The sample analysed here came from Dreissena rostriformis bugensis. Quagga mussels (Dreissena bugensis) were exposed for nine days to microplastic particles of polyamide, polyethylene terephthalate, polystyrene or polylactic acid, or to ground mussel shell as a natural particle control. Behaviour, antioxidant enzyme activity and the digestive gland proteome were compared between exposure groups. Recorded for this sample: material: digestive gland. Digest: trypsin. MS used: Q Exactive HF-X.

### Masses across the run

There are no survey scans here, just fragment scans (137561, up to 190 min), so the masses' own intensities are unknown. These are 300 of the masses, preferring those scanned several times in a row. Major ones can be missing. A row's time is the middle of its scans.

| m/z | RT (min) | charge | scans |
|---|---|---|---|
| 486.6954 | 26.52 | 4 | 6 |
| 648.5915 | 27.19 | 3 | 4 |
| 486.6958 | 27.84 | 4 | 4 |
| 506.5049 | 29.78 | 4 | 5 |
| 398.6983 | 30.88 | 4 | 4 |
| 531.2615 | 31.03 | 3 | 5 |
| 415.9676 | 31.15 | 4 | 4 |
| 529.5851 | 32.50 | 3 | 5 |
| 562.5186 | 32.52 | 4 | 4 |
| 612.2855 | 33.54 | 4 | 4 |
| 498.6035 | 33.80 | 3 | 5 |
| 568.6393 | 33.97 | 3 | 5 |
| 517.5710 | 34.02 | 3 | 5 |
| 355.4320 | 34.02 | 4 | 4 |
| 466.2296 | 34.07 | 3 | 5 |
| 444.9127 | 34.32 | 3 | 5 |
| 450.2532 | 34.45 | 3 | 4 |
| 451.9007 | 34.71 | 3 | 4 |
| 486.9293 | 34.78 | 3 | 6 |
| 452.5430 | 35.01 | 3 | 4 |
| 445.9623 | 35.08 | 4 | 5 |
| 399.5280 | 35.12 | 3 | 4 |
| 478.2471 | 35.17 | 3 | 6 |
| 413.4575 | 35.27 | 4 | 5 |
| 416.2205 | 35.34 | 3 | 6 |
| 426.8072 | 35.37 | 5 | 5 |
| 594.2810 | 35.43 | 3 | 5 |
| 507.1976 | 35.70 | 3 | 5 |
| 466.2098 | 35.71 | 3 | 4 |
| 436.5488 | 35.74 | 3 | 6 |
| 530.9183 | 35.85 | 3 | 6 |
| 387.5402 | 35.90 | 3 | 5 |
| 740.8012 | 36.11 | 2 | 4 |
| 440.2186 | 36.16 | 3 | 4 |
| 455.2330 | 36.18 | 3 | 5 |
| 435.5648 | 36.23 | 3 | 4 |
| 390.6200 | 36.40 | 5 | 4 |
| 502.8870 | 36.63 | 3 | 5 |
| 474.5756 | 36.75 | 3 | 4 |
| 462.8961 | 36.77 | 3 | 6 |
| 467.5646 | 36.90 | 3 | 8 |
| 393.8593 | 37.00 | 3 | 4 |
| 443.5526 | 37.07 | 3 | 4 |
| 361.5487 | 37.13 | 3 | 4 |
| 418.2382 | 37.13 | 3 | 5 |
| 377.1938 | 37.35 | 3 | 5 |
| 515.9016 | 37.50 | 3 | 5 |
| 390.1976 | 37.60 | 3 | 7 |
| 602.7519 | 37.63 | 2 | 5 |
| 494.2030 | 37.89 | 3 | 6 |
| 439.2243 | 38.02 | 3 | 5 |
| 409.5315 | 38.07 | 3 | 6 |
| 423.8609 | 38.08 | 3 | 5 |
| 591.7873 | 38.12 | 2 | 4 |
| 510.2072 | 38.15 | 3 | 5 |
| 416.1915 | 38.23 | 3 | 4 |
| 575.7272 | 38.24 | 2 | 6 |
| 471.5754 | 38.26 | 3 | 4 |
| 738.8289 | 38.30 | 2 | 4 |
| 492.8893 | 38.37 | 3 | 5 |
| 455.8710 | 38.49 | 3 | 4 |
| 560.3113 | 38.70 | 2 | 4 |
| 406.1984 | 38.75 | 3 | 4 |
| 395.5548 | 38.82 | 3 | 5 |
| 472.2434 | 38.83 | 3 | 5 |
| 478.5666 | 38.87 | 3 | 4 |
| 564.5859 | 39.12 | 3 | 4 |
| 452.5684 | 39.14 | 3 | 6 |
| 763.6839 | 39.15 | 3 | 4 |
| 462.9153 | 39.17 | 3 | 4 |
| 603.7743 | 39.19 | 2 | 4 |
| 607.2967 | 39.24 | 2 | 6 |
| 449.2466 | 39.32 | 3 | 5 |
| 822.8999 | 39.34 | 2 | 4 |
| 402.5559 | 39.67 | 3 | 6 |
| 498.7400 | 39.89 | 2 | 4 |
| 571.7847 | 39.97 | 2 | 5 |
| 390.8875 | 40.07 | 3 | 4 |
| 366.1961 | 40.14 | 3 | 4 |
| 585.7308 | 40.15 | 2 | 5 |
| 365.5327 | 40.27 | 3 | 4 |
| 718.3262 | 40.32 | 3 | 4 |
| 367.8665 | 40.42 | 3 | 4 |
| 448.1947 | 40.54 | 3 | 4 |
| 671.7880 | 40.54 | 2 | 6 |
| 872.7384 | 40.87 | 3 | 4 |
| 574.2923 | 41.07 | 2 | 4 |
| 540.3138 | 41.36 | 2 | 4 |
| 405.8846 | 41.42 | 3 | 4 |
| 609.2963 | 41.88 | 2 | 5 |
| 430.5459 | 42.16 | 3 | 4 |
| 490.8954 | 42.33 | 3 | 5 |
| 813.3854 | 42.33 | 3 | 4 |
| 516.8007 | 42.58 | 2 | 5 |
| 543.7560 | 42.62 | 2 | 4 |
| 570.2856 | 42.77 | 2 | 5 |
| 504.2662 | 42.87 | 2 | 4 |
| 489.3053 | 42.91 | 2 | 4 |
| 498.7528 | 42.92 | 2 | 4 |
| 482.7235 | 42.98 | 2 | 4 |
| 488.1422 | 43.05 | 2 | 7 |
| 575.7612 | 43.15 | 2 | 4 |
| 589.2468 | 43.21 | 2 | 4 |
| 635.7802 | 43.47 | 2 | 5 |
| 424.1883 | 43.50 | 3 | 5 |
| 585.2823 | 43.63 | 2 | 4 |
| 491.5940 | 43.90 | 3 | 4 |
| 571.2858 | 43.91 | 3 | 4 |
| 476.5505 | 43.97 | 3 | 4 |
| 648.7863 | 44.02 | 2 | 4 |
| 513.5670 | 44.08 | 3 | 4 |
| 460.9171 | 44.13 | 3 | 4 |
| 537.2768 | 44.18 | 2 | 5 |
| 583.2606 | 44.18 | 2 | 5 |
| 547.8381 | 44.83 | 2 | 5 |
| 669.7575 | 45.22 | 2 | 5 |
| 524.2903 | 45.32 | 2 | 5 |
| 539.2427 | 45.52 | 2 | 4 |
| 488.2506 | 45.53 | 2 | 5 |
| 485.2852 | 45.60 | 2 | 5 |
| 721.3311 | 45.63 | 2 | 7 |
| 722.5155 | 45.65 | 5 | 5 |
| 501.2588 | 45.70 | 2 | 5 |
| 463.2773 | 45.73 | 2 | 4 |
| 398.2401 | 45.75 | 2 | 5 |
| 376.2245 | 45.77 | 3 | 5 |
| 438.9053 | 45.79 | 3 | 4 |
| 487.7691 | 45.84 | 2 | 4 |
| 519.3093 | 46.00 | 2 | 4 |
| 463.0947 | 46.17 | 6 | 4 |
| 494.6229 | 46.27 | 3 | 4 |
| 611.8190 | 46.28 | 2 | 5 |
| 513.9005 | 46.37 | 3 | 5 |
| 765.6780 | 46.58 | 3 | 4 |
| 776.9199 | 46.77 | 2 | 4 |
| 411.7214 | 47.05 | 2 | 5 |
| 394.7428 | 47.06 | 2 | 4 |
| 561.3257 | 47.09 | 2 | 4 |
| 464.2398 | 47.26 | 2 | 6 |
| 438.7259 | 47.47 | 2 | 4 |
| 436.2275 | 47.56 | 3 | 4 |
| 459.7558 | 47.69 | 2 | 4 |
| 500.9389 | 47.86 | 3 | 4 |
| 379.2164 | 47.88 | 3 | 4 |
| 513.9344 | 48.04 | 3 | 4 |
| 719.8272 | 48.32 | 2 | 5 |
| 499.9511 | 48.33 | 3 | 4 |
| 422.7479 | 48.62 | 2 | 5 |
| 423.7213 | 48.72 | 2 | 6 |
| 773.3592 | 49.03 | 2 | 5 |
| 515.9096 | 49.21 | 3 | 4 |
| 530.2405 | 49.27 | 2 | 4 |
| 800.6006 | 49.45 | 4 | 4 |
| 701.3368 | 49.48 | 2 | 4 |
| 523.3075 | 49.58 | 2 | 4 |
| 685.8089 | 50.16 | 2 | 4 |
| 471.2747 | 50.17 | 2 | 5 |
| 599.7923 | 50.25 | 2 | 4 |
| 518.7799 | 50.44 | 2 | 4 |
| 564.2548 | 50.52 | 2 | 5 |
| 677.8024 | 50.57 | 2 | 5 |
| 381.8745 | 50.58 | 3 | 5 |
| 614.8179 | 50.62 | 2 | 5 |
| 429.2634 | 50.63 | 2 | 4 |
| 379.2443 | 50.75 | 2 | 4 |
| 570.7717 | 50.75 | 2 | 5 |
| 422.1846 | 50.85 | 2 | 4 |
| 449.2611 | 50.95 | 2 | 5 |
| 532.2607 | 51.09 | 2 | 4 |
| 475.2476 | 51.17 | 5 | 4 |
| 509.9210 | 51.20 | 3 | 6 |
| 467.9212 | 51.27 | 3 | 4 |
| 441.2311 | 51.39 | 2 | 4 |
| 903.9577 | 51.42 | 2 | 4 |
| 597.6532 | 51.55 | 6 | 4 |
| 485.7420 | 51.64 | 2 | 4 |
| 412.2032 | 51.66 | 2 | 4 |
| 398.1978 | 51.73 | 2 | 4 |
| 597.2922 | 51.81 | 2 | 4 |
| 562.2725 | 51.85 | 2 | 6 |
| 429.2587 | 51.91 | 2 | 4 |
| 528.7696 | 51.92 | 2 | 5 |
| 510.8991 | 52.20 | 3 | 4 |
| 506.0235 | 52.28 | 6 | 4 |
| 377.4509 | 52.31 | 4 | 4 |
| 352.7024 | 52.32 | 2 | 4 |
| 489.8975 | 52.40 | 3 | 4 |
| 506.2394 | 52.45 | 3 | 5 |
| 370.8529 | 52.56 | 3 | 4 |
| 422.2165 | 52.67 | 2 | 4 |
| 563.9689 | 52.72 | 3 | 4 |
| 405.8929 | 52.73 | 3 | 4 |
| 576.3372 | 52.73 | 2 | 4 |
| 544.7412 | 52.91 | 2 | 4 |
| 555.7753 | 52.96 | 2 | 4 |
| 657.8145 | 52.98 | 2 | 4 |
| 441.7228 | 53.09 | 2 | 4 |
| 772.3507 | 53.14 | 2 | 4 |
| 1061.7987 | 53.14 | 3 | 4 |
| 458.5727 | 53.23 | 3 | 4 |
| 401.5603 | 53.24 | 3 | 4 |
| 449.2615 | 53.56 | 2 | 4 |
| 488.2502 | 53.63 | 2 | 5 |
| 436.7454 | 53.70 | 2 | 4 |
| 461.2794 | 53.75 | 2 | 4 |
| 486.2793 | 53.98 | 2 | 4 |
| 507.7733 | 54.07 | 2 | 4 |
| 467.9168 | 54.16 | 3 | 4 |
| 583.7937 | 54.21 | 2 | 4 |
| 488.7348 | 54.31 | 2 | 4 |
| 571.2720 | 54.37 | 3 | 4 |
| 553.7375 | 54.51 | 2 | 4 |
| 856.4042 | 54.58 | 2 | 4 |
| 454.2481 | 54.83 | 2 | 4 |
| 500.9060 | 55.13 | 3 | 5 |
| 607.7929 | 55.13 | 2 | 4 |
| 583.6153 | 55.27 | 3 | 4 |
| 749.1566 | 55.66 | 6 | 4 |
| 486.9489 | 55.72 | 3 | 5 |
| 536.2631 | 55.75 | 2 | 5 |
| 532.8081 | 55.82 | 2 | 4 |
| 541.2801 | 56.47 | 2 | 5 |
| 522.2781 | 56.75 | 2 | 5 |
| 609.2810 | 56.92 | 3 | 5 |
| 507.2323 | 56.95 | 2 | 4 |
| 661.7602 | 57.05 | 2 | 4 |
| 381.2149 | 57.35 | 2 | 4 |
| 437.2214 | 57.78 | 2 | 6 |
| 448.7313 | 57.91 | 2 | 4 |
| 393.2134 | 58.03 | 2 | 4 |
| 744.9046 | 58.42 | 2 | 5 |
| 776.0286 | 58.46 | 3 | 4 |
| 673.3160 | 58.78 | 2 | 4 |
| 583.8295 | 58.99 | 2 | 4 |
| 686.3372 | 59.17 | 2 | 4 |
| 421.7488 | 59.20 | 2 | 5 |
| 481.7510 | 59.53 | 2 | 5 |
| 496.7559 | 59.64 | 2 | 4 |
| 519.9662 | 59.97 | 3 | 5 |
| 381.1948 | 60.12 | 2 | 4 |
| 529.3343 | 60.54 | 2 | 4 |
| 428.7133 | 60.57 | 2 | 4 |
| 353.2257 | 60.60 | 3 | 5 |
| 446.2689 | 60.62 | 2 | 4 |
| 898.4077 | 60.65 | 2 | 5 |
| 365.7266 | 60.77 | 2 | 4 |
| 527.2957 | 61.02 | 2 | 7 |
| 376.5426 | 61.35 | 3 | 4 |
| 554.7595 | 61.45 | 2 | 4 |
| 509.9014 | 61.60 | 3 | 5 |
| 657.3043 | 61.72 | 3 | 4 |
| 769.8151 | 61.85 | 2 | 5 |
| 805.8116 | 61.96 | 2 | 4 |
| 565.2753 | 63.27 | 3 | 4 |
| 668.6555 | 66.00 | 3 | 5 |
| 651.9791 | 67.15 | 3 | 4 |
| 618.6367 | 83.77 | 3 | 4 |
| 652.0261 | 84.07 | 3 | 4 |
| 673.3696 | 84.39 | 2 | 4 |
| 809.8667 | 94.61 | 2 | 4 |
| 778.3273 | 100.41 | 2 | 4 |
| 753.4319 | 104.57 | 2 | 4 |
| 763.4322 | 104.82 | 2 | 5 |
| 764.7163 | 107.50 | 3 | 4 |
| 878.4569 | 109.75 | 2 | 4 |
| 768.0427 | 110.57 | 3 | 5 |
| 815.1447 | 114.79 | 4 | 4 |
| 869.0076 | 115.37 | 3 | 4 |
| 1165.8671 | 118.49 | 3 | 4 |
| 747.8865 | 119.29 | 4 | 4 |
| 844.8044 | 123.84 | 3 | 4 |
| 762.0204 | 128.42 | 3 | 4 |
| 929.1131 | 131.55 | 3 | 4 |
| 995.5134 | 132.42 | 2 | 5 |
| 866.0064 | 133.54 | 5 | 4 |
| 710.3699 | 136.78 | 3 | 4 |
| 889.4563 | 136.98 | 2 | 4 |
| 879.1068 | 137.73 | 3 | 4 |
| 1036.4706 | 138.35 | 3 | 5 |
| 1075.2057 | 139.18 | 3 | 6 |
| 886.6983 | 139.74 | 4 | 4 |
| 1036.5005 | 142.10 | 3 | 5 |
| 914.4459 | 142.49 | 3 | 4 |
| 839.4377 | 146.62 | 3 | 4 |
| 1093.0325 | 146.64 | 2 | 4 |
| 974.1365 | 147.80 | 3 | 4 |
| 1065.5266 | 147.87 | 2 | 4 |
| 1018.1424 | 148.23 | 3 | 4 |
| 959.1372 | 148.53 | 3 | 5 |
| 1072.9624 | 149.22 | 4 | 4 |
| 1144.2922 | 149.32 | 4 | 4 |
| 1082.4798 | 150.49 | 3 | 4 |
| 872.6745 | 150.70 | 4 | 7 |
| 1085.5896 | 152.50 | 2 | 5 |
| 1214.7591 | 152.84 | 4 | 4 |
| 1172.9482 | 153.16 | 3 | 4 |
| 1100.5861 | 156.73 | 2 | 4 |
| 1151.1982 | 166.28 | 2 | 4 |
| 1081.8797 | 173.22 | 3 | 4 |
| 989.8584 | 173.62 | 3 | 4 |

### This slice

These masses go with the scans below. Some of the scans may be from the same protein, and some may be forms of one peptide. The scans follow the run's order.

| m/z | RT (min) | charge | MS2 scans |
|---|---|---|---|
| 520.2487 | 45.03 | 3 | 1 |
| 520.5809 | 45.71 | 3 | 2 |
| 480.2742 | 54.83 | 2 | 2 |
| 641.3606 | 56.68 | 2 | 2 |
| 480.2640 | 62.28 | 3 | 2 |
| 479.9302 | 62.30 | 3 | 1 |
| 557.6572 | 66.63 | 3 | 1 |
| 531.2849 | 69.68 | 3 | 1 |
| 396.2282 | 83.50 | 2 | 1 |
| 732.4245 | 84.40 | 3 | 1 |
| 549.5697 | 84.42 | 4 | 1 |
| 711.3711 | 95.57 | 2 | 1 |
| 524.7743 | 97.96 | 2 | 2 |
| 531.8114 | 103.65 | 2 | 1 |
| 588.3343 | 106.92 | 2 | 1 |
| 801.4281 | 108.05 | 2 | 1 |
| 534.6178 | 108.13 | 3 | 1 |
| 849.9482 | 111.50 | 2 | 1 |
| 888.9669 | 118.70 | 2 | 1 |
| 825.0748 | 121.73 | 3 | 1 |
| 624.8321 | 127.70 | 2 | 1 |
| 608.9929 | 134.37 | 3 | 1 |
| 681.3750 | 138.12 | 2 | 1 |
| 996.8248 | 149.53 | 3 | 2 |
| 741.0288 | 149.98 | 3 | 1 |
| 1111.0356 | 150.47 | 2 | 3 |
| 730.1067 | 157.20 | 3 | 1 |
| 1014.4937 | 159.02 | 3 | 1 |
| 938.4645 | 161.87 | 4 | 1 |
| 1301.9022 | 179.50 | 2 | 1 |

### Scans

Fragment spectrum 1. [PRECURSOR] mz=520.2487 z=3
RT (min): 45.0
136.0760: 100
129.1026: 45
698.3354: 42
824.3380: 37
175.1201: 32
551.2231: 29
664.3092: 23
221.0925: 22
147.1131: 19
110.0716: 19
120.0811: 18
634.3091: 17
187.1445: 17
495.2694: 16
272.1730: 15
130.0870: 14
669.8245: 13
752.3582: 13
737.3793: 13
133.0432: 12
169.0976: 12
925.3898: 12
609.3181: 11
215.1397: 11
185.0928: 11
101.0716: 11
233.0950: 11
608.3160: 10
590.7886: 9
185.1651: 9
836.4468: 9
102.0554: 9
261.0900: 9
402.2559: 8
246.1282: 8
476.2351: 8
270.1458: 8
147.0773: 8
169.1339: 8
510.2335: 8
Best candidate: YGASTQFEASDARR
Posterior probability: 0.99
Protein: Aminopeptidase (DPMN_188354, A0A9D4DQQ9, Dreissena polymorpha)
Peak annotations:
101.07  immonium Q
102.06  immonium E
120.08  immonium F
136.08  immonium Y
175.12  y1
221.09  b2
402.26  y3
476.24  y8 2+
590.79  y10 2+
634.31  y11 2+
669.82  y12 2+
698.34  y13 2+

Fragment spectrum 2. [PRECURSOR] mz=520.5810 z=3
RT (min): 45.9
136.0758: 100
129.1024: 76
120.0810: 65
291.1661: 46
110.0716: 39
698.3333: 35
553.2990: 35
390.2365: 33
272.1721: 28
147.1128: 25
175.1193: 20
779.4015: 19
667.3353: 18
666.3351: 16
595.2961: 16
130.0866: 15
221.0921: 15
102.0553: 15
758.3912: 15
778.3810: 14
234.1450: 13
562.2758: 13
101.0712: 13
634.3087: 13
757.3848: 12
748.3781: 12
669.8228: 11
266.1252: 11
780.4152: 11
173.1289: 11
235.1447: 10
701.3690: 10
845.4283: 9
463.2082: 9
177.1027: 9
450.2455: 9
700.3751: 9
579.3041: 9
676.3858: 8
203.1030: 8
Best candidate: YGASTQFEASDARR at M+1
Posterior probability: 0.80
Protein: Aminopeptidase (DPMN_188354, A0A9D4DQQ9, Dreissena polymorpha), if the peptide is right
Peak annotations:
101.07  immonium Q
102.06  immonium E
120.08  immonium F
136.08  immonium Y
175.12  y1
221.09  b2
634.31  y11 2+
669.82  y12 2+
698.33  y13 2+

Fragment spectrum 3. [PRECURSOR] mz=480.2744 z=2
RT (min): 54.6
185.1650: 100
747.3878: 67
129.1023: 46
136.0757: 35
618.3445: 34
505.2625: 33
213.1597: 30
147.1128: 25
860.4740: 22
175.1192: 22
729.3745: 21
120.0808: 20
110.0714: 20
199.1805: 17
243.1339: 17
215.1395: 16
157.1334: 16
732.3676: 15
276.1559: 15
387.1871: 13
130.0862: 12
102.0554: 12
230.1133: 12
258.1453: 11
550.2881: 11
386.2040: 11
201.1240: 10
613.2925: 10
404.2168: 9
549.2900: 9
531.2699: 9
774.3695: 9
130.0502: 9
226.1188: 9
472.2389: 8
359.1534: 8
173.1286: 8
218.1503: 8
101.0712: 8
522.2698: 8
Best candidate: VLELTQEK
Posterior probability: 0.99
Protein: Aminopeptidase (DPMN_188354, A0A9D4DQQ9, Dreissena polymorpha)
Peak annotations:
101.07  immonium Q
102.06  immonium E
129.10  y1-H2O
130.09  y1-NH3
147.11  y1
185.17  a2
213.16  b2
215.14  int(LT)
230.11  int(TQ)
243.13  int(LE)
258.15  y2-H2O
276.16  y2
359.15  int(TQE)
386.20  y3-H2O
387.19  y3-NH3
404.22  y3
472.24  int(ELTQ)
505.26  y4
618.34  y5
729.37  y6-H2O
747.39  y6
860.47  y7

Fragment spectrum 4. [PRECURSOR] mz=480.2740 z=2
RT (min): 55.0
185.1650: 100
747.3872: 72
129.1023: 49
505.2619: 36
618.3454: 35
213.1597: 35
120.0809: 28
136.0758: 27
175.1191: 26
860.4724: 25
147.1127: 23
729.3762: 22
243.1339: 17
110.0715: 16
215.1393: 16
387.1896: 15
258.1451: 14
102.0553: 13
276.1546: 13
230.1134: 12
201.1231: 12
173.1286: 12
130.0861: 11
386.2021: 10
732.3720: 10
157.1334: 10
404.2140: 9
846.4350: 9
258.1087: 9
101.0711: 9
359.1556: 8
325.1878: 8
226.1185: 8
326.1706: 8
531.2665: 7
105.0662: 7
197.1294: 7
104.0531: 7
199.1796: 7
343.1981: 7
The same precursor as scan 3 and at about the same time. Shared peaks include that scan's b2, y1, y2, y3, y4, y5, y6 and y7.
Best candidate: VLELTQEK
Posterior probability: 0.99
Protein: Aminopeptidase (DPMN_188354, A0A9D4DQQ9, Dreissena polymorpha)
Peak annotations:
101.07  immonium Q
102.06  immonium E
129.10  y1-H2O
130.09  y1-NH3
147.11  y1
185.17  a2
197.13  int(LT-H2O)
213.16  b2
215.14  int(LT)
230.11  int(TQ)
243.13  int(LE)
258.11  int(QE)
258.15  y2-H2O
276.15  y2
325.19  int(LTQ-H2O)
343.20  int(LTQ)
359.16  int(TQE)
386.20  y3-H2O
387.19  y3-NH3
404.21  y3
505.26  y4
618.35  y5
729.38  y6-H2O
747.39  y6
860.47  y7

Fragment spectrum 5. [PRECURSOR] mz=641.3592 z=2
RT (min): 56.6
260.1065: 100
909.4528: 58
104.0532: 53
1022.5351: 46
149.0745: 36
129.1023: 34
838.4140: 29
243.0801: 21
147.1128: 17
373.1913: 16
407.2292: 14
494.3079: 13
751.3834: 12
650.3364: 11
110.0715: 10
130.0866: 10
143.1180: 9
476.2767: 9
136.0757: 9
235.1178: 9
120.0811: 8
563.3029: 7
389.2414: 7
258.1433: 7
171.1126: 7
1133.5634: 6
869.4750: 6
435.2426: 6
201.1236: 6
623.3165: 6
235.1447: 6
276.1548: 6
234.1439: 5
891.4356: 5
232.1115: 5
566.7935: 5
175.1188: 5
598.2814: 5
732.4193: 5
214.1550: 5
Best candidate: AVIEHNLLSASK
Posterior probability: 0.90
Protein: COP9 signalosome complex subunit 4 (DPMN_027047, A0A9D4LSC8, Dreissena polymorpha)
Peak annotations:
110.07  immonium H
129.10  y1-H2O
130.09  y1-NH3
143.12  a2
147.11  y1
171.11  b2
234.14  y2
435.24  y8 2+
732.42  y7
869.48  y8

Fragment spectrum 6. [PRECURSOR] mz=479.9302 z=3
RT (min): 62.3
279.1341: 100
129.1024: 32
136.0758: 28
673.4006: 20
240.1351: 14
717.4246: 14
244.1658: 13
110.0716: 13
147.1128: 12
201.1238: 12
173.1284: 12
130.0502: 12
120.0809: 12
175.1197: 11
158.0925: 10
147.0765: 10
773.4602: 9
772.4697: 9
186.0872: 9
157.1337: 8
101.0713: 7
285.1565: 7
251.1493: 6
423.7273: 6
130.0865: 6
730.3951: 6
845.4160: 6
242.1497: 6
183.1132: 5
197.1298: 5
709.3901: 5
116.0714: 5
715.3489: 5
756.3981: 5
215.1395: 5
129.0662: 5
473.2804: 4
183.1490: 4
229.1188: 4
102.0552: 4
Best candidate: QQLAQLANLSHSK
Posterior probability: 0.60
Protein: COP9 signalosome complex subunit 4 (DPMN_027047, A0A9D4LSC8, Dreissena polymorpha), if the peptide is right
Peak annotations:
101.07  a1
110.07  immonium H
129.10  y1-H2O
130.09  y1-NH3
147.11  y1
756.40  y7

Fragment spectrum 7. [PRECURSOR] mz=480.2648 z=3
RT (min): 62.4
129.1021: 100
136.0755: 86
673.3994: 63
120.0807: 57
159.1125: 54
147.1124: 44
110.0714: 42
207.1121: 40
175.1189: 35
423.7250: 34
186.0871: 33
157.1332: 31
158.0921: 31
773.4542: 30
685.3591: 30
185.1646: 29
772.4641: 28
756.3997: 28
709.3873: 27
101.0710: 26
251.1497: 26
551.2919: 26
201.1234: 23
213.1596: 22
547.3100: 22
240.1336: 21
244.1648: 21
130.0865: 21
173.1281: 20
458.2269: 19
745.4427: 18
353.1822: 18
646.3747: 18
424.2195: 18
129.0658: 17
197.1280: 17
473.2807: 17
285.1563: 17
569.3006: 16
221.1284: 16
Best candidate: QQLAQLANLSHSK at M+1
Posterior probability: 0.90
Protein: COP9 signalosome complex subunit 4 (DPMN_027047, A0A9D4LSC8, Dreissena polymorpha)
Peak annotations:
101.07  a1
110.07  immonium H
129.10  y1-H2O
130.09  y1-NH3
147.11  y1
353.18  b3-NH3
424.22  b4-NH3
458.23  y4
551.29  b5-H2O
569.30  b5
685.36  y6
756.40  y7

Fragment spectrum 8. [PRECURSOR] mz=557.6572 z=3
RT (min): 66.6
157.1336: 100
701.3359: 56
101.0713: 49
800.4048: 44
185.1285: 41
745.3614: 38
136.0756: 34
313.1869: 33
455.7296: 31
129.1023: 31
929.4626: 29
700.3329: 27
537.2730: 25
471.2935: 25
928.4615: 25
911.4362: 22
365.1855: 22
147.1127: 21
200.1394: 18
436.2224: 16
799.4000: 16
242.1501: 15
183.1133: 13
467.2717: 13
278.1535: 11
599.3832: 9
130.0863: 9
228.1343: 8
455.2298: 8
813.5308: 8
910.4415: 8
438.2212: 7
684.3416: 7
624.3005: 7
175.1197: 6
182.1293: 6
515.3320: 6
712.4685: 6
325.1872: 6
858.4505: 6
Best candidate: RPVNYDITLKPNLK
Posterior probability: 0.99
Protein: Aminopeptidase (DPMN_188354, A0A9D4DQQ9, Dreissena polymorpha)
Peak annotations:
129.10  y1-H2O
130.09  y1-NH3
136.08  immonium Y
147.11  y1
467.27  b4
471.29  y4
599.38  y5
712.47  y6
745.36  b6
813.53  y7
858.45  b7

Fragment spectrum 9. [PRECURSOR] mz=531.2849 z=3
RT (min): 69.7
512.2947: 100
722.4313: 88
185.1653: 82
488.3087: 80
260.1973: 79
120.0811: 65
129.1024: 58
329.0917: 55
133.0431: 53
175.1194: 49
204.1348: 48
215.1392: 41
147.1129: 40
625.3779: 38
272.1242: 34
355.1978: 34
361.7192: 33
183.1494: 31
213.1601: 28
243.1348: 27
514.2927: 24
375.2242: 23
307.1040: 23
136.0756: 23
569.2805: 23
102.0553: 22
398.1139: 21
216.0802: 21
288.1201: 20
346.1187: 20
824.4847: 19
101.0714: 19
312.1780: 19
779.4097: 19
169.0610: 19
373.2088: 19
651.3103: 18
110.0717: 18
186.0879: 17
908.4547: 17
Against scan 3, this peptide measures about 632.30 Da heavier. The peaks in common include that scan's b2 and y1. Shifted by that mass: scan 3's y2 to 908.45 (y8 here).
Best candidate: VLELTQEKFNADGK
Posterior probability: 0.99
Protein: Aminopeptidase (DPMN_188354, A0A9D4DQQ9, Dreissena polymorpha)
Peak annotations:
101.07  immonium Q
102.06  immonium E
120.08  immonium F
129.10  y1-H2O
147.11  y1
185.17  a2
204.13  y2
213.16  b2
569.28  y10 2+
651.31  y6
779.41  y7
908.45  y8

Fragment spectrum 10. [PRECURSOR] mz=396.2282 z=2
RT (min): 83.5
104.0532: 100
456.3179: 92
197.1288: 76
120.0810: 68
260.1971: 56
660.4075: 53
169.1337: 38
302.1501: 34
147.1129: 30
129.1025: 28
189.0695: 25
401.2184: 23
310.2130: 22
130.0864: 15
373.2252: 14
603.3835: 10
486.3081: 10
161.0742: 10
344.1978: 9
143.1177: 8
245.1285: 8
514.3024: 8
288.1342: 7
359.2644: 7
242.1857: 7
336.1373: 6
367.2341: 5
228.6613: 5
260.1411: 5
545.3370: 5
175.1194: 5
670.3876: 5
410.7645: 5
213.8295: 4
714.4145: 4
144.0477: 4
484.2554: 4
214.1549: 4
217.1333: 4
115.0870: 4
Best candidate: MGFPVIK
Posterior probability: 0.99
Protein: Aminopeptidase (DPMN_188354, A0A9D4DQQ9, Dreissena polymorpha)
Peak annotations:
104.05  immonium M
120.08  immonium F
129.10  y1-H2O
130.09  y1-NH3
147.11  y1
161.07  a2
169.13  int(PV-CO)
189.07  b2
197.13  int(PV)
217.13  int(FP-CO)
228.66  y4 2+
242.19  y2-H2O
245.13  int(FP)
260.20  y2
302.15  int(GFP)
310.21  int(PVI)
336.14  b3
344.20  int(FPV)
359.26  y3
401.22  int(GFPV)
456.32  y4
603.38  y5
660.41  y6

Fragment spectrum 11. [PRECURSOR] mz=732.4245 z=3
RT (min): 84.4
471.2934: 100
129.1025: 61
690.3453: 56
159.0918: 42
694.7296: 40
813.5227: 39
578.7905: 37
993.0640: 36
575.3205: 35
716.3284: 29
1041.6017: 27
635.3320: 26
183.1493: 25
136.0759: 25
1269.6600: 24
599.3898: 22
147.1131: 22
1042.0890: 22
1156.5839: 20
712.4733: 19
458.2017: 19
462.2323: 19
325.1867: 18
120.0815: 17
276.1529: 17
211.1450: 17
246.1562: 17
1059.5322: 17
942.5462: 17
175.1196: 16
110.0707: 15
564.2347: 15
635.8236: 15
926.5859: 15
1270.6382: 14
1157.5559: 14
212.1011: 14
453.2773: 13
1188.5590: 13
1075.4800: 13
Against scan 8, the neutral mass is about 524.30 Da heavier. Shared peaks include that scan's y1, y4, y5, y6 and y7. Shifted by that mass: scan 8's b6 to 1269.66 (b11 here).
Best candidate: LPTNVRPVNYDITLKPNLK
Posterior probability: 0.99
Protein: Aminopeptidase (DPMN_188354, A0A9D4DQQ9, Dreissena polymorpha)
Peak annotations:
129.10  y1-H2O
136.08  immonium Y
147.11  y1
183.15  a2
211.15  b2
325.19  int(PNL)
471.29  y4
599.39  y5
635.33  b11 2+
694.73  y18 3+
712.47  y6
813.52  y7
942.55  y16 2+
993.06  y17 2+
1041.60  y18 2+
1269.66  b11

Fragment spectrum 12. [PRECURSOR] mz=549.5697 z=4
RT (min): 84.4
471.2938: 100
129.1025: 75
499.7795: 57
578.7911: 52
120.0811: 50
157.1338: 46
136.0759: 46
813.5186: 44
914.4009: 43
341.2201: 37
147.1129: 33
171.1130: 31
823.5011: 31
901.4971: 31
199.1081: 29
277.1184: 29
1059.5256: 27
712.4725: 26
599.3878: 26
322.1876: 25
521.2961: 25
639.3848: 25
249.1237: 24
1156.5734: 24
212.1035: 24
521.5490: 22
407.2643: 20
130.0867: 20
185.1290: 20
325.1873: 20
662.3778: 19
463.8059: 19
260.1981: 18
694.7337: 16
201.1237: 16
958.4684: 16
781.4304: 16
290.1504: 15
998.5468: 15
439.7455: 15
The same neutral mass as scan 11, in a different charge state and at about the same time. The peaks in common include that scan's y1, y4, y5, y6, y7 and y18 3+.
Best candidate: LPTNVRPVNYDITLKPNLK
Posterior probability: 0.99
Protein: Aminopeptidase (DPMN_188354, A0A9D4DQQ9, Dreissena polymorpha)
Peak annotations:
129.10  y1-H2O
130.09  y1-NH3
136.08  immonium Y
147.11  y1
260.20  y2
325.19  int(PNL)
407.26  y7 2+
463.81  y8 2+
471.29  y4
521.30  y18 4+
521.55  y18 4+ isotope
599.39  y5
662.38  y17 3+
694.73  y18 3+
712.47  y6
813.52  y7

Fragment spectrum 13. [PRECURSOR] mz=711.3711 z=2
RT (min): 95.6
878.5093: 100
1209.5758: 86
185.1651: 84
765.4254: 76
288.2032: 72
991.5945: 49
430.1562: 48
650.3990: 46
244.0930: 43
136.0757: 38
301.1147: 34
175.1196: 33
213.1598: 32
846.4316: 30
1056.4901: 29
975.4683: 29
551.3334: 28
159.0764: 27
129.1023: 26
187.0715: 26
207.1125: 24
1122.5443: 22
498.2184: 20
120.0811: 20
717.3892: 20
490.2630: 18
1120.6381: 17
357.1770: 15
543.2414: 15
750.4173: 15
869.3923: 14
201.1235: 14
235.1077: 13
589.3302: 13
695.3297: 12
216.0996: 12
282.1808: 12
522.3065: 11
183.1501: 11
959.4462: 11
Best candidate: VISFEEQVSDIR
Posterior probability: 0.90
Protein: COP9 signalosome complex subunit 4 (DPMN_027047, A0A9D4LSC8, Dreissena polymorpha)
Peak annotations:
120.08  immonium F
175.12  y1
185.17  a2
213.16  b2
282.18  b3-H2O
288.20  y2
357.18  int(EQV)
490.26  y4
589.33  y5
717.39  y6
846.43  y7
975.47  y8
1122.54  y9
1209.58  y10

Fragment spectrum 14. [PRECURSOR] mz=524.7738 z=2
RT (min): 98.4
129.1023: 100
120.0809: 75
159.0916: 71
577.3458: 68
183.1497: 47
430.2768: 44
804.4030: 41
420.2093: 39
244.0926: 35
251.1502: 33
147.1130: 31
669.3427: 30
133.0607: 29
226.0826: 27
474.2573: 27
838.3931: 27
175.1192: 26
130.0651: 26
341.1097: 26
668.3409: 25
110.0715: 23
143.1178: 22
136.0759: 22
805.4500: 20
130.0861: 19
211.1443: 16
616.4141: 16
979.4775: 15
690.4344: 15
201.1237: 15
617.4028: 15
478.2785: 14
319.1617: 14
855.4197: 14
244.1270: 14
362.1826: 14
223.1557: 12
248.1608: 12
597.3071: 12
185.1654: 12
Best candidate: ENDLFALAR
Posterior probability: 0.99
Protein: Aminopeptidase (DPMN_188354, A0A9D4DQQ9, Dreissena polymorpha)
Peak annotations:
120.08  immonium F
175.12  y1
226.08  b2-H2O
244.09  b2
341.11  b3-H2O
430.28  y4
577.35  y5
690.43  y6
805.45  y7

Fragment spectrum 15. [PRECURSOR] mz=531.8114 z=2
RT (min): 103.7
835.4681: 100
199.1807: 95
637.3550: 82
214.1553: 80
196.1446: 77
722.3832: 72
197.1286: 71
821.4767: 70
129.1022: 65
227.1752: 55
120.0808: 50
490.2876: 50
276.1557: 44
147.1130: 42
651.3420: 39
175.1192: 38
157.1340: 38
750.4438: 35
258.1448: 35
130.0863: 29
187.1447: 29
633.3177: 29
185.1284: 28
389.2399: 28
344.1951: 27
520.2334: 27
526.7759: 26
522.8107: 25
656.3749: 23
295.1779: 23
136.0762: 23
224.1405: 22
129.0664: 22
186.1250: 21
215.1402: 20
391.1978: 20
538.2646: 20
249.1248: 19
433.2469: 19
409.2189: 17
Best candidate: QIALFTLEK
Posterior probability: 0.99
Protein: COP9 signalosome complex subunit 4 (DPMN_027047, A0A9D4LSC8, Dreissena polymorpha)
Peak annotations:
120.08  immonium F
129.10  y1-H2O
130.09  y1-NH3
147.11  y1
214.16  a2
224.14  b2-H2O
258.14  y2-H2O
276.16  y2
295.18  b3-H2O
389.24  y3
433.25  int(ALFT)
490.29  y4
522.81  parent-H2O 2+
637.36  y5
656.37  b6-H2O
750.44  y6
821.48  y7

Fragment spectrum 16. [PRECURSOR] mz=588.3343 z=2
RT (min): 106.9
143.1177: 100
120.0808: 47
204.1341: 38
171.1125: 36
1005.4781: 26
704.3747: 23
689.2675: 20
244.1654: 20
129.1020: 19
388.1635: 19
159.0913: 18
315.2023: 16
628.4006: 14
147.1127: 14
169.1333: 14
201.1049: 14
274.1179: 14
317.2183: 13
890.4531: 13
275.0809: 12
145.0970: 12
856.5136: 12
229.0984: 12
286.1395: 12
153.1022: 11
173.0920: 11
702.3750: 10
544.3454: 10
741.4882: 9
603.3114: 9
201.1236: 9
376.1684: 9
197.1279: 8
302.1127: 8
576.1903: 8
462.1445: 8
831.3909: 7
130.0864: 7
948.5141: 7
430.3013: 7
Best candidate: ATFDITLVAPK
Posterior probability: 0.99
Protein: Aminopeptidase (DPMN_188354, A0A9D4DQQ9, Dreissena polymorpha)
Peak annotations:
120.08  immonium F
129.10  y1-H2O
130.09  y1-NH3
145.10  a2
147.11  y1
173.09  b2
244.17  y2
315.20  y3
628.40  y6
741.49  y7
856.51  y8

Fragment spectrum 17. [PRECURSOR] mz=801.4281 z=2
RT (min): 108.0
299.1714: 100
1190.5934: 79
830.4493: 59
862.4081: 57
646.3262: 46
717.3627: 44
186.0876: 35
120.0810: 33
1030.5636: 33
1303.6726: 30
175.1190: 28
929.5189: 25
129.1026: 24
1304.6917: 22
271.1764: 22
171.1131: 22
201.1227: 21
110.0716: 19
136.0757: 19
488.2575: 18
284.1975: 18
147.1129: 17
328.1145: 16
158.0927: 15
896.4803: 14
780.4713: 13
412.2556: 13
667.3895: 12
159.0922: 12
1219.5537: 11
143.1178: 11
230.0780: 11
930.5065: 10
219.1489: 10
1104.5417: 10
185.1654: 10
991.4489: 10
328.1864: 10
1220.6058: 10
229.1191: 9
Best candidate: NALIC(+57.02)TVLASAGQQR
Posterior probability: 0.99
Protein: COP9 signalosome complex subunit 4 (DPMN_027047, A0A9D4LSC8, Dreissena polymorpha)
Peak annotations:
158.09  a2
175.12  y1
186.09  b2
201.12  int(TV)
271.18  a3
284.20  int(VLA)
299.17  b3
412.26  b4
488.26  y4
646.33  y6
717.36  y7
830.45  y8
929.52  y9
1030.56  y10
1190.59  y11
1303.67  y12

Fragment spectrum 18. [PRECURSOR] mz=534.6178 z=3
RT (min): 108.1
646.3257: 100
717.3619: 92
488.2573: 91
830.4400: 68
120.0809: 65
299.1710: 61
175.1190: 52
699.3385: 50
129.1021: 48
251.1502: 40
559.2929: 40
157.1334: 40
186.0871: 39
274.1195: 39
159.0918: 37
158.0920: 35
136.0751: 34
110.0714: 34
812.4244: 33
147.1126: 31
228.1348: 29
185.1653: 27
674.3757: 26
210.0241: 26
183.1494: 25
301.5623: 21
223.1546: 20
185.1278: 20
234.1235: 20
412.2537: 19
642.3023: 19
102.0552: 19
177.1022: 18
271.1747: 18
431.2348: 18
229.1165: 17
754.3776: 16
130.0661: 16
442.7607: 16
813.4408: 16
Same neutral mass as scan 17, in a different charge state and at about the same time. Recurring here: scan 17's b2, b3, b4, y1, y4, y6, y7 and y8.
Best candidate: NALIC(+57.02)TVLASAGQQR
Posterior probability: 0.99
Protein: COP9 signalosome complex subunit 4 (DPMN_027047, A0A9D4LSC8, Dreissena polymorpha)
Peak annotations:
157.13  int(AL-CO)
158.09  a2
175.12  y1
185.13  int(AL)
186.09  b2
271.17  a3
274.12  int(IC(+57.02))
299.17  b3
412.25  b4
431.23  y3
488.26  y4
559.29  y5
646.33  y6
717.36  y7
830.44  y8

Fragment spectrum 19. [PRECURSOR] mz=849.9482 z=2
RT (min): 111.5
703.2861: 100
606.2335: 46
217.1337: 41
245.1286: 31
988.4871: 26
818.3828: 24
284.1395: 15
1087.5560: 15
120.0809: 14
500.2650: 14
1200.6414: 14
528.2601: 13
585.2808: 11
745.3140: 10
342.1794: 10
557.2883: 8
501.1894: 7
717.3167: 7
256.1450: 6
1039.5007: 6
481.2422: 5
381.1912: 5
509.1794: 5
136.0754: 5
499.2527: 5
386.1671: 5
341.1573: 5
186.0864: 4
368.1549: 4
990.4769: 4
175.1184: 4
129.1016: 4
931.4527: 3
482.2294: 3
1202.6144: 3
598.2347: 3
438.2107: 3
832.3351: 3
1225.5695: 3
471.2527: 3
Best candidate: EAANILVGIPMETGQR
Posterior probability: 0.90
Protein: COP9 signalosome complex subunit 4 (DPMN_027047, A0A9D4LSC8, Dreissena polymorpha)
Peak annotations:
175.12  y1
368.15  b4-H2O
386.17  b4
471.25  a5
481.24  b5-H2O
482.23  b5-NH3
499.25  b5
818.38  y7
988.49  y9
1087.56  y10
1200.64  y11

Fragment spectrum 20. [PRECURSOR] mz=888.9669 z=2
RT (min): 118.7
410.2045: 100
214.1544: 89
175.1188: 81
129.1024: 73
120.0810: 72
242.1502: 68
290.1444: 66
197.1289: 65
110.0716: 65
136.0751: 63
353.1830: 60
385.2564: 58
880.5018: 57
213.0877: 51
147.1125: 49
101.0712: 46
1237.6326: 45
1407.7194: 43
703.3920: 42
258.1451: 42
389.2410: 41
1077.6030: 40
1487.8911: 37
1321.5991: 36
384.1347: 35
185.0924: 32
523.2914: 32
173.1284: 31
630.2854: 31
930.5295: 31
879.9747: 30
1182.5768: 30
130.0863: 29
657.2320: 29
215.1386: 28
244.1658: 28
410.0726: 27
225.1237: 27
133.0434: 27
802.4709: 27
Best candidate: QIQGLC(+57.02)FQVNSIIEK
Posterior probability: 0.99
Protein: COP9 signalosome complex subunit 4 (DPMN_027047, A0A9D4LSC8, Dreissena polymorpha)
Peak annotations:
101.07  a1
120.08  immonium F
129.10  y1-H2O
130.09  y1-NH3
133.04  immonium C(cam)
147.11  y1
214.15  a2
225.12  b2-NH3
242.15  b2
258.15  y2-H2O
353.18  b3-NH3
389.24  y3
410.20  b4-NH3
523.29  b5-NH3
703.39  y6
802.47  y7
879.97  parent-H2O 2+
930.53  y8
1077.60  y9
1237.63  y10
1407.72  y12

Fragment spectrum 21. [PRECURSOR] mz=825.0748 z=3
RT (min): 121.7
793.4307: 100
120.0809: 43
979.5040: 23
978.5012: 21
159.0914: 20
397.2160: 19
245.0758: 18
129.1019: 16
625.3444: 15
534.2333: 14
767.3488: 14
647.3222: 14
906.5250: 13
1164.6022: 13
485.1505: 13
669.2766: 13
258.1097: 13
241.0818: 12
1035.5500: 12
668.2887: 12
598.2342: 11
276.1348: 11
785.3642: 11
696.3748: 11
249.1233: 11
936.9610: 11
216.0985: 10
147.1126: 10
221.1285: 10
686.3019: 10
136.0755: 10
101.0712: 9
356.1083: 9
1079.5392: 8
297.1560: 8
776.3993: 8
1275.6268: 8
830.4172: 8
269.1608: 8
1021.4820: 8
Best candidate: KEDELAVFTFEEELPAGNGHLK
Posterior probability: 0.90
Protein: Aminopeptidase (DPMN_188354, A0A9D4DQQ9, Dreissena polymorpha)
Peak annotations:
120.08  immonium F
129.10  y1-H2O
147.11  y1
221.13  int(FT-CO)
245.08  int(ED)
249.12  int(FT)
397.22  y8 2+
625.34  y6
647.32  y12 2+
696.37  y7
776.40  y8-NH3
793.43  y8
906.53  y9
1035.55  y10
1164.60  y11
1275.63  y12-H2O

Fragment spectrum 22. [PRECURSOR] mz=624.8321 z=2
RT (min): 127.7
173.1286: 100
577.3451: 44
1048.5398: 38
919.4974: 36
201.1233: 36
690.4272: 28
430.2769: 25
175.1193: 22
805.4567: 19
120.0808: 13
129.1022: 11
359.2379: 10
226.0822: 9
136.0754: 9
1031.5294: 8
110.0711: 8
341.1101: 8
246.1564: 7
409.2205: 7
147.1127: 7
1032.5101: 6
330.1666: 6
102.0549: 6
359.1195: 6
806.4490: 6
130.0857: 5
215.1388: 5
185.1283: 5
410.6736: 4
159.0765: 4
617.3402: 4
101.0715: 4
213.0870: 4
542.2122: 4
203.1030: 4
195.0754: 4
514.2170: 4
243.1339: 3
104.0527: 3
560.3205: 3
Relative to scan 14, the neutral mass is about 200.12 Da heavier. Recurring here: scan 14's y1, y4, y5, y6 and y7.
Best candidate: SLENDLFALAR
Posterior probability: 0.99
Protein: Aminopeptidase (DPMN_188354, A0A9D4DQQ9, Dreissena polymorpha)
Peak annotations:
102.05  immonium E
120.08  immonium F
173.13  a2
175.12  y1
185.13  int(AL)
201.12  b2
215.14  int(LE-CO)
243.13  int(LE)
246.16  y2
330.17  b3
341.11  int(END-H2O)
359.12  int(END)
359.24  y3
430.28  y4
542.21  b5-NH3
560.32  y5-NH3
577.35  y5
690.43  y6
805.46  y7
919.50  y8
1048.54  y9

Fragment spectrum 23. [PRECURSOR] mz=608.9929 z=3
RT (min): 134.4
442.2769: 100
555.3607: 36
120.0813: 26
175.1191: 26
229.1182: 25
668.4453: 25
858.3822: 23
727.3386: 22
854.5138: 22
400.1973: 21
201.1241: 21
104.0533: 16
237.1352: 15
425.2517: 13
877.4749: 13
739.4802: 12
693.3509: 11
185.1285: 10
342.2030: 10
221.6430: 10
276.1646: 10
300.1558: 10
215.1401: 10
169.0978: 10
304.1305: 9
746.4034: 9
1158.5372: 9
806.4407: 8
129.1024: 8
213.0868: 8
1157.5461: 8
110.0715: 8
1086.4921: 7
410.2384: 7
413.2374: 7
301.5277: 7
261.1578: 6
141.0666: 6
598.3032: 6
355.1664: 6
Best candidate: VHYPSE(+14.02)MLDALIPAVR
Posterior probability: 0.80
Protein: Aminopeptidase (DPMN_188354, A0A9D4DQQ9, Dreissena polymorpha), if the peptide is right
Peak annotations:
104.05  immonium M
110.07  immonium H
169.10  int(PA)
175.12  y1
185.13  int(AL)
201.12  int(LD-CO)
221.64  y4 2+
229.12  int(LD)
237.14  b2
300.16  int(LDA)
355.17  b6-H2O 2+
400.20  b3
413.24  int(LDAL)
425.25  y4-NH3
442.28  y4
555.36  y5
668.45  y6
727.34  b6
739.48  y7
854.51  y8
858.38  b7
1086.49  b9

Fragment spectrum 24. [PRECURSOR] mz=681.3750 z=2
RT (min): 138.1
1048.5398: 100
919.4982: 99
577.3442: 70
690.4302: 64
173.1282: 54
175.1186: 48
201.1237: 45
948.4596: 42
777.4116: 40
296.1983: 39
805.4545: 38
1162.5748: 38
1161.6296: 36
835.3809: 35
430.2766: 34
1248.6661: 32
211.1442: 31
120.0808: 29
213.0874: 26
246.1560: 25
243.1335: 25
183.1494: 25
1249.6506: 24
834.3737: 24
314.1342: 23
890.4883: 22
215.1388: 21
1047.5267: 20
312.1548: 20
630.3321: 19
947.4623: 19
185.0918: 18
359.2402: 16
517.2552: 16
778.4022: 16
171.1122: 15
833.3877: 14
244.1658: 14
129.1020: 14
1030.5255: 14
Relative to scan 22, the neutral mass is about 113.09 Da heavier. Shared peaks include that scan's y2, y3, y4, y5, y6, y7, y8 and y9.
Best candidate: LSLENDLFALAR
Posterior probability: 0.99
Protein: Aminopeptidase (DPMN_188354, A0A9D4DQQ9, Dreissena polymorpha)
Peak annotations:
120.08  immonium F
173.13  a2
175.12  y1
201.12  b2
215.14  int(LE-CO)
243.13  int(LE)
246.16  y2
296.20  b3-H2O
359.24  y3
430.28  y4
577.34  y5
690.43  y6
805.45  y7
919.50  y8
1030.53  y9-H2O
1048.54  y9
1161.63  y10
1248.67  y11

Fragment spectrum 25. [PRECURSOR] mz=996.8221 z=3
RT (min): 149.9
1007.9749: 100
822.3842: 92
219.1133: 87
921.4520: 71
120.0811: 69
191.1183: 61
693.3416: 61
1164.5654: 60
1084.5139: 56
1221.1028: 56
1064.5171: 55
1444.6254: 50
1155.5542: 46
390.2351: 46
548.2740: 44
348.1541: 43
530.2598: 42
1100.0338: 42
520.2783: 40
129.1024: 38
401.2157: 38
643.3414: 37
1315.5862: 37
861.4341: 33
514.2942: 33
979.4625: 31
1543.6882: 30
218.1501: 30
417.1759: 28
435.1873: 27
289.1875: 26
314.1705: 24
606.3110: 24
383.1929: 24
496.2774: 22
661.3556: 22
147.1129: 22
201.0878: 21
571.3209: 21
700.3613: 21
Best candidate: TVM(+15.99)ISINAVNEVRC(+57.02)WIDLNDSGNVPR
Posterior probability: 0.30
Protein: non-specific serine/threonine protein kinase (DPMN_134522, A0A9D4FZ39, Dreissena polymorpha), if the peptide is right
Peak annotations:
348.15  b3
520.28  a5
530.26  b5-H2O
548.27  b5
643.34  b6-H2O
661.36  b6
693.34  y12 2+
1155.55  y20-H2O 2+
1164.57  y20 2+
1221.10  y21 2+

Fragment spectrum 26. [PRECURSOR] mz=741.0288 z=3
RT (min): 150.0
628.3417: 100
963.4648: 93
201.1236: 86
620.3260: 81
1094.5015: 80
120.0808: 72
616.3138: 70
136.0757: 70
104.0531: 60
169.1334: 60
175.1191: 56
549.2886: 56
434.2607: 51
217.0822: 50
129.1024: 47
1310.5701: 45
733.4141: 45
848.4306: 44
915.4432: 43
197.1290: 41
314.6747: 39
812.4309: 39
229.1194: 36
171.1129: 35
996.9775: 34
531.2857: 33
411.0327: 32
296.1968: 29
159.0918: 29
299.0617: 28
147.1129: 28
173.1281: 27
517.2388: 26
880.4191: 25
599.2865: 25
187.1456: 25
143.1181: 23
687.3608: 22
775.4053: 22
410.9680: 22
Best candidate: none found

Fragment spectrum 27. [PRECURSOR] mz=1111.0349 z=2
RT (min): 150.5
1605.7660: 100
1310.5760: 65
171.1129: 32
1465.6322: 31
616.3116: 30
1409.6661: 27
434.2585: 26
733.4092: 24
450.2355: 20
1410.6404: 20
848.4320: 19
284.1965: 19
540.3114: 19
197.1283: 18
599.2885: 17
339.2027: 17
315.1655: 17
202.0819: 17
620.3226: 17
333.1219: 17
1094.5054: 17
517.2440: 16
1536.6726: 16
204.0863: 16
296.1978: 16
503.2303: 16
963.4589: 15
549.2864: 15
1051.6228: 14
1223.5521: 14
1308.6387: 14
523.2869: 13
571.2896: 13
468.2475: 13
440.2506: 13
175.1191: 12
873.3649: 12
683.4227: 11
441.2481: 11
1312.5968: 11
Best candidate: VALSNMPVVSET(+27.99)EDTADSSLK
Posterior probability: 0.15
Lower-ranked matches: VALSNMPVVSETEDT(+27.99)ADSSLK, 0.15; VALSNMPVVS(+27.99)ETEDTADSSLK, 0.10
Same sequence; the site is what is uncertain.
Protein: Aminopeptidase (DPMN_188354, A0A9D4DQQ9, Dreissena polymorpha), if the peptide is right
Peak annotations for the leading candidate:
171.11  b2
197.13  int(PV)
202.08  int(SN)
284.20  b3
296.20  int(PVV)
315.17  int(LSN)
333.12  int(SNM)
434.26  y4
468.25  b5-NH3
549.29  y5
599.29  b6-NH3
616.31  b6
620.32  y6
1310.58  y12
1605.77  y15

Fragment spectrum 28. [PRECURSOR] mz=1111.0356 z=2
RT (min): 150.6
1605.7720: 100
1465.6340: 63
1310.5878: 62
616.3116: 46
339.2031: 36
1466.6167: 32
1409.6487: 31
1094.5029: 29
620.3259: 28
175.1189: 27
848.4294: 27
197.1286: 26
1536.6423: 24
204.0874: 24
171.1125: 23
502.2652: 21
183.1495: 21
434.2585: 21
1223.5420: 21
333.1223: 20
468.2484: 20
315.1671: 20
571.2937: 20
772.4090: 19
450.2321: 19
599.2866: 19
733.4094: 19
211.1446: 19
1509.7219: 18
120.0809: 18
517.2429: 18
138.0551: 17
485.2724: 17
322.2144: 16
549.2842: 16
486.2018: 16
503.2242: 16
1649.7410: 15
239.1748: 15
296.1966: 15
Best candidate: VALSNMPVVSET(+27.99)EDTADSSLK
Posterior probability: 0.20
Lower-ranked matches: VALSNMPVVSETEDT(+27.99)ADSSLK, 0.20
Same sequence; the site is what is uncertain.
Protein: Aminopeptidase (DPMN_188354, A0A9D4DQQ9, Dreissena polymorpha), if the peptide is right
Peak annotations for the leading candidate:
171.11  b2
296.20  int(PVV)
315.17  int(LSN)
333.12  int(SNM)
434.26  y4
468.25  b5-NH3
485.27  b5
549.28  y5
599.29  b6-NH3
616.31  b6
620.33  y6
1094.50  y10
1223.54  y11
1409.65  y13
1605.77  y15

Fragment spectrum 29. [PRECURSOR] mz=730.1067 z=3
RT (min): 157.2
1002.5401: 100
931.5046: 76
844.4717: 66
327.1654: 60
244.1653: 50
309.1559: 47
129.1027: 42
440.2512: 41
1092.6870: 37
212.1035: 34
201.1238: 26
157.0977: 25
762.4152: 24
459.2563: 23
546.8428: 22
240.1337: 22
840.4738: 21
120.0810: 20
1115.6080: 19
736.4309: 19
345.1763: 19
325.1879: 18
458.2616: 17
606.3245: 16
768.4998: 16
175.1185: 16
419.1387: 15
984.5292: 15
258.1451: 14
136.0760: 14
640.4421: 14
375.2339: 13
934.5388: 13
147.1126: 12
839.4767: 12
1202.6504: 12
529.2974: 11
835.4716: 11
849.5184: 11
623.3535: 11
Best candidate: no peptide assigned

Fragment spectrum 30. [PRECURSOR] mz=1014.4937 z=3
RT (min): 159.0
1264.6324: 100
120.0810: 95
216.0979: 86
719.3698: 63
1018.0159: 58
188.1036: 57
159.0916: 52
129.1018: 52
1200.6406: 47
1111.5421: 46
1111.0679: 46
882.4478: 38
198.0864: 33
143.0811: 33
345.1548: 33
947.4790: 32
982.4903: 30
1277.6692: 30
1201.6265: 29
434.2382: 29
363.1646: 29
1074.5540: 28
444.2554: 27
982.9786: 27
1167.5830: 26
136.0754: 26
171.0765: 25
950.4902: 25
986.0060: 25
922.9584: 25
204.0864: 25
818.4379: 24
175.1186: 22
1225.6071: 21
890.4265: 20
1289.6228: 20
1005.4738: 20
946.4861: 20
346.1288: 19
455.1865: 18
Best candidate: NTFTEDLWAALGDASGKPVGEVM(+15.99)TTWTK
Posterior probability: 0.90
Protein: Aminopeptidase (DPMN_188354, A0A9D4DQQ9, Dreissena polymorpha)
Peak annotations:
120.08  immonium F
129.10  y1-H2O
143.08  int(AA)
159.09  immonium W
188.10  a2
198.09  b2-H2O
216.10  b2
345.15  b3-H2O
363.16  b3
434.24  y3
719.37  y6-CH4SO
818.44  y7-CH4SO
882.45  y7
890.43  y17 2+
947.48  y8-CH4SO
950.49  y19-CH4SO 2+
982.49  y19 2+
986.01  y20-CH4SO 2+
1018.02  y20 2+
1111.07  y21 2+
1167.58  y10
1264.63  y11
1289.62  y24 2+

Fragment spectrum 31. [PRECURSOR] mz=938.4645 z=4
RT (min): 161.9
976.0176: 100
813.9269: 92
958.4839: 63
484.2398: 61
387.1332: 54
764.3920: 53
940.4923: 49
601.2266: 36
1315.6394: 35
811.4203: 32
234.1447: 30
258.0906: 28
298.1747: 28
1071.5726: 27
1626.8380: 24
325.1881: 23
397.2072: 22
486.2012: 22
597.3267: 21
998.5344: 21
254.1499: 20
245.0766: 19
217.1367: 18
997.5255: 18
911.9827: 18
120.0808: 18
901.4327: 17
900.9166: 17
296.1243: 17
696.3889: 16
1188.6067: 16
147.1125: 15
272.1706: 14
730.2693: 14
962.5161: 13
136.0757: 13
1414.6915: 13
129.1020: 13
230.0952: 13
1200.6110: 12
Best candidate: ALELDALHTSHPIEVPVGAPC(+57.02)EVDEIFDVISYSK
Posterior probability: 0.99
Protein: Aminopeptidase (DPMN_188354, A0A9D4DQQ9, Dreissena polymorpha)
Peak annotations:
120.08  immonium F
129.10  y1-H2O
136.08  immonium Y
147.11  y1
230.10  int(PC(+57.02)-CO)
234.14  y2
245.08  int(DE)
254.15  int(PVG)
258.09  int(PC(+57.02))
325.19  int(PVGA)
387.13  int(PC(+57.02)E)
397.21  y3
484.24  y4
486.20  int(PC(+57.02)EV)
597.33  y5
601.23  int(PC(+57.02)EVD)
696.39  y6
730.27  int(PC(+57.02)EVDE)
764.39  b14 2+
811.42  y7
813.93  b15 2+
900.92  y15 2+
911.98  b17 2+
940.49  b18 2+
958.48  y8
976.02  b19 2+
1071.57  y9
1188.61  b11
1200.61  y10
1315.64  y11
1414.69  y12
1626.84  b15

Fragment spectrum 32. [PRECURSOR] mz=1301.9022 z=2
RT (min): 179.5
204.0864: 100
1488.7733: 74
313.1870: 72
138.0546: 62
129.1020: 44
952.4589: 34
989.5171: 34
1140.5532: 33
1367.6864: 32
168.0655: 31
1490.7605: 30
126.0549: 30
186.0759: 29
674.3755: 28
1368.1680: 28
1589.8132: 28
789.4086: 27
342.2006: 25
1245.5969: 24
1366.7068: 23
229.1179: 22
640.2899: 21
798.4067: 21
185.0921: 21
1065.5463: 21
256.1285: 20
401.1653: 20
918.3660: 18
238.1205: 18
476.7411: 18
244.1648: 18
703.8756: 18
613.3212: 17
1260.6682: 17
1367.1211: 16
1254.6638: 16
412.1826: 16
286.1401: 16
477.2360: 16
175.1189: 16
Best candidate: none found

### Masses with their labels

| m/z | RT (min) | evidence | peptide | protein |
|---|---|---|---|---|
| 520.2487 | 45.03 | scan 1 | YGASTQFEASDARR | Aminopeptidase (A0A9D4DQQ9) |
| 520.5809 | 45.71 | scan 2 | YGASTQFEASDARR at M+1 (uncertain) | Aminopeptidase (A0A9D4DQQ9), if the peptide is right |
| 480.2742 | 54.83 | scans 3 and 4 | VLELTQEK | Aminopeptidase (A0A9D4DQQ9) |
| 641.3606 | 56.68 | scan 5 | AVIEHNLLSASK | COP9 signalosome complex subunit 4 (A0A9D4LSC8) |
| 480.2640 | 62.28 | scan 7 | QQLAQLANLSHSK at M+1 | COP9 signalosome complex subunit 4 (A0A9D4LSC8) |
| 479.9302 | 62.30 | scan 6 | QQLAQLANLSHSK (uncertain) | COP9 signalosome complex subunit 4 (A0A9D4LSC8), if the peptide is right |
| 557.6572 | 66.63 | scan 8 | RPVNYDITLKPNLK | Aminopeptidase (A0A9D4DQQ9) |
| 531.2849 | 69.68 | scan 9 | VLELTQEKFNADGK | Aminopeptidase (A0A9D4DQQ9) |
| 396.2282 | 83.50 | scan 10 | MGFPVIK | Aminopeptidase (A0A9D4DQQ9) |
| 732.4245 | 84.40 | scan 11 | LPTNVRPVNYDITLKPNLK | Aminopeptidase (A0A9D4DQQ9) |
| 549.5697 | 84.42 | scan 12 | LPTNVRPVNYDITLKPNLK | Aminopeptidase (A0A9D4DQQ9) |
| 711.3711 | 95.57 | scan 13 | VISFEEQVSDIR | COP9 signalosome complex subunit 4 (A0A9D4LSC8) |
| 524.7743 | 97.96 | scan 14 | ENDLFALAR | Aminopeptidase (A0A9D4DQQ9) |
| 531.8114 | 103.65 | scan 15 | QIALFTLEK | COP9 signalosome complex subunit 4 (A0A9D4LSC8) |
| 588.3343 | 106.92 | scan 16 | ATFDITLVAPK | Aminopeptidase (A0A9D4DQQ9) |
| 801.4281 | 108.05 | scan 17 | NALIC(+57.02)TVLASAGQQR | COP9 signalosome complex subunit 4 (A0A9D4LSC8) |
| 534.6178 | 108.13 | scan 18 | NALIC(+57.02)TVLASAGQQR | COP9 signalosome complex subunit 4 (A0A9D4LSC8) |
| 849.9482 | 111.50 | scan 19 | EAANILVGIPMETGQR | COP9 signalosome complex subunit 4 (A0A9D4LSC8) |
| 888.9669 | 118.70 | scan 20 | QIQGLC(+57.02)FQVNSIIEK | COP9 signalosome complex subunit 4 (A0A9D4LSC8) |
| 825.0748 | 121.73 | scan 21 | KEDELAVFTFEEELPAGNGHLK | Aminopeptidase (A0A9D4DQQ9) |
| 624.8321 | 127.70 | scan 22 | SLENDLFALAR | Aminopeptidase (A0A9D4DQQ9) |
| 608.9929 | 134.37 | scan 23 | VHYPSE(+14.02)MLDALIPAVR (uncertain) | Aminopeptidase (A0A9D4DQQ9), if the peptide is right |
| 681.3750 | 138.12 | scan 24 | LSLENDLFALAR | Aminopeptidase (A0A9D4DQQ9) |
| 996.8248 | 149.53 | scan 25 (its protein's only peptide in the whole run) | TVM(+15.99)ISINAVNEVRC(+57.02)WIDLNDSGNVPR (only a guess) | non-specific serine/threonine protein kinase (A0A9D4FZ39), if the peptide is right (rests on one peptide) |
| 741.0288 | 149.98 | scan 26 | no label | - |
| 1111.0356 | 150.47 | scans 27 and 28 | VALSNMPVVSET(+27.99)EDTADSSLK (only a guess) | Aminopeptidase (A0A9D4DQQ9), if the peptide is right |
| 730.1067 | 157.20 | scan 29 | no label | - |
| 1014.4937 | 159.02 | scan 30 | NTFTEDLWAALGDASGKPVGEVM(+15.99)TTWTK | Aminopeptidase (A0A9D4DQQ9) |
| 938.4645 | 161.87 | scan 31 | ALELDALHTSHPIEVPVGAPC(+57.02)EVDEIFDVISYSK | Aminopeptidase (A0A9D4DQQ9) |
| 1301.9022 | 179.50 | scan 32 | no label | - |

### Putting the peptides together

- Scans 1, 3, 4, 8, 9, 10, 11, 12, 14, 16, 21, 22, 24, 30 and 31: 13 peptides of Aminopeptidase (DPMN_188354, A0A9D4DQQ9, Dreissena polymorpha). These scans cover residues 94-112, 163-184, 212-225, 237-247, 446-479, 511-538, 540-546, 557-570 and 655-666 of its 757 residues. Scans 2, 23, 27 and 28 may belong here too.
- Scans 5, 7, 13, 15, 17, 18, 19 and 20: 7 peptides of COP9 signalosome complex subunit 4 (DPMN_027047, A0A9D4LSC8, Dreissena polymorpha). These scans cover residues 7-19, 83-91, 96-107, 122-137, 228-242, 303-314 and 373-387 of its 407 residues. Scan 6 may belong here too.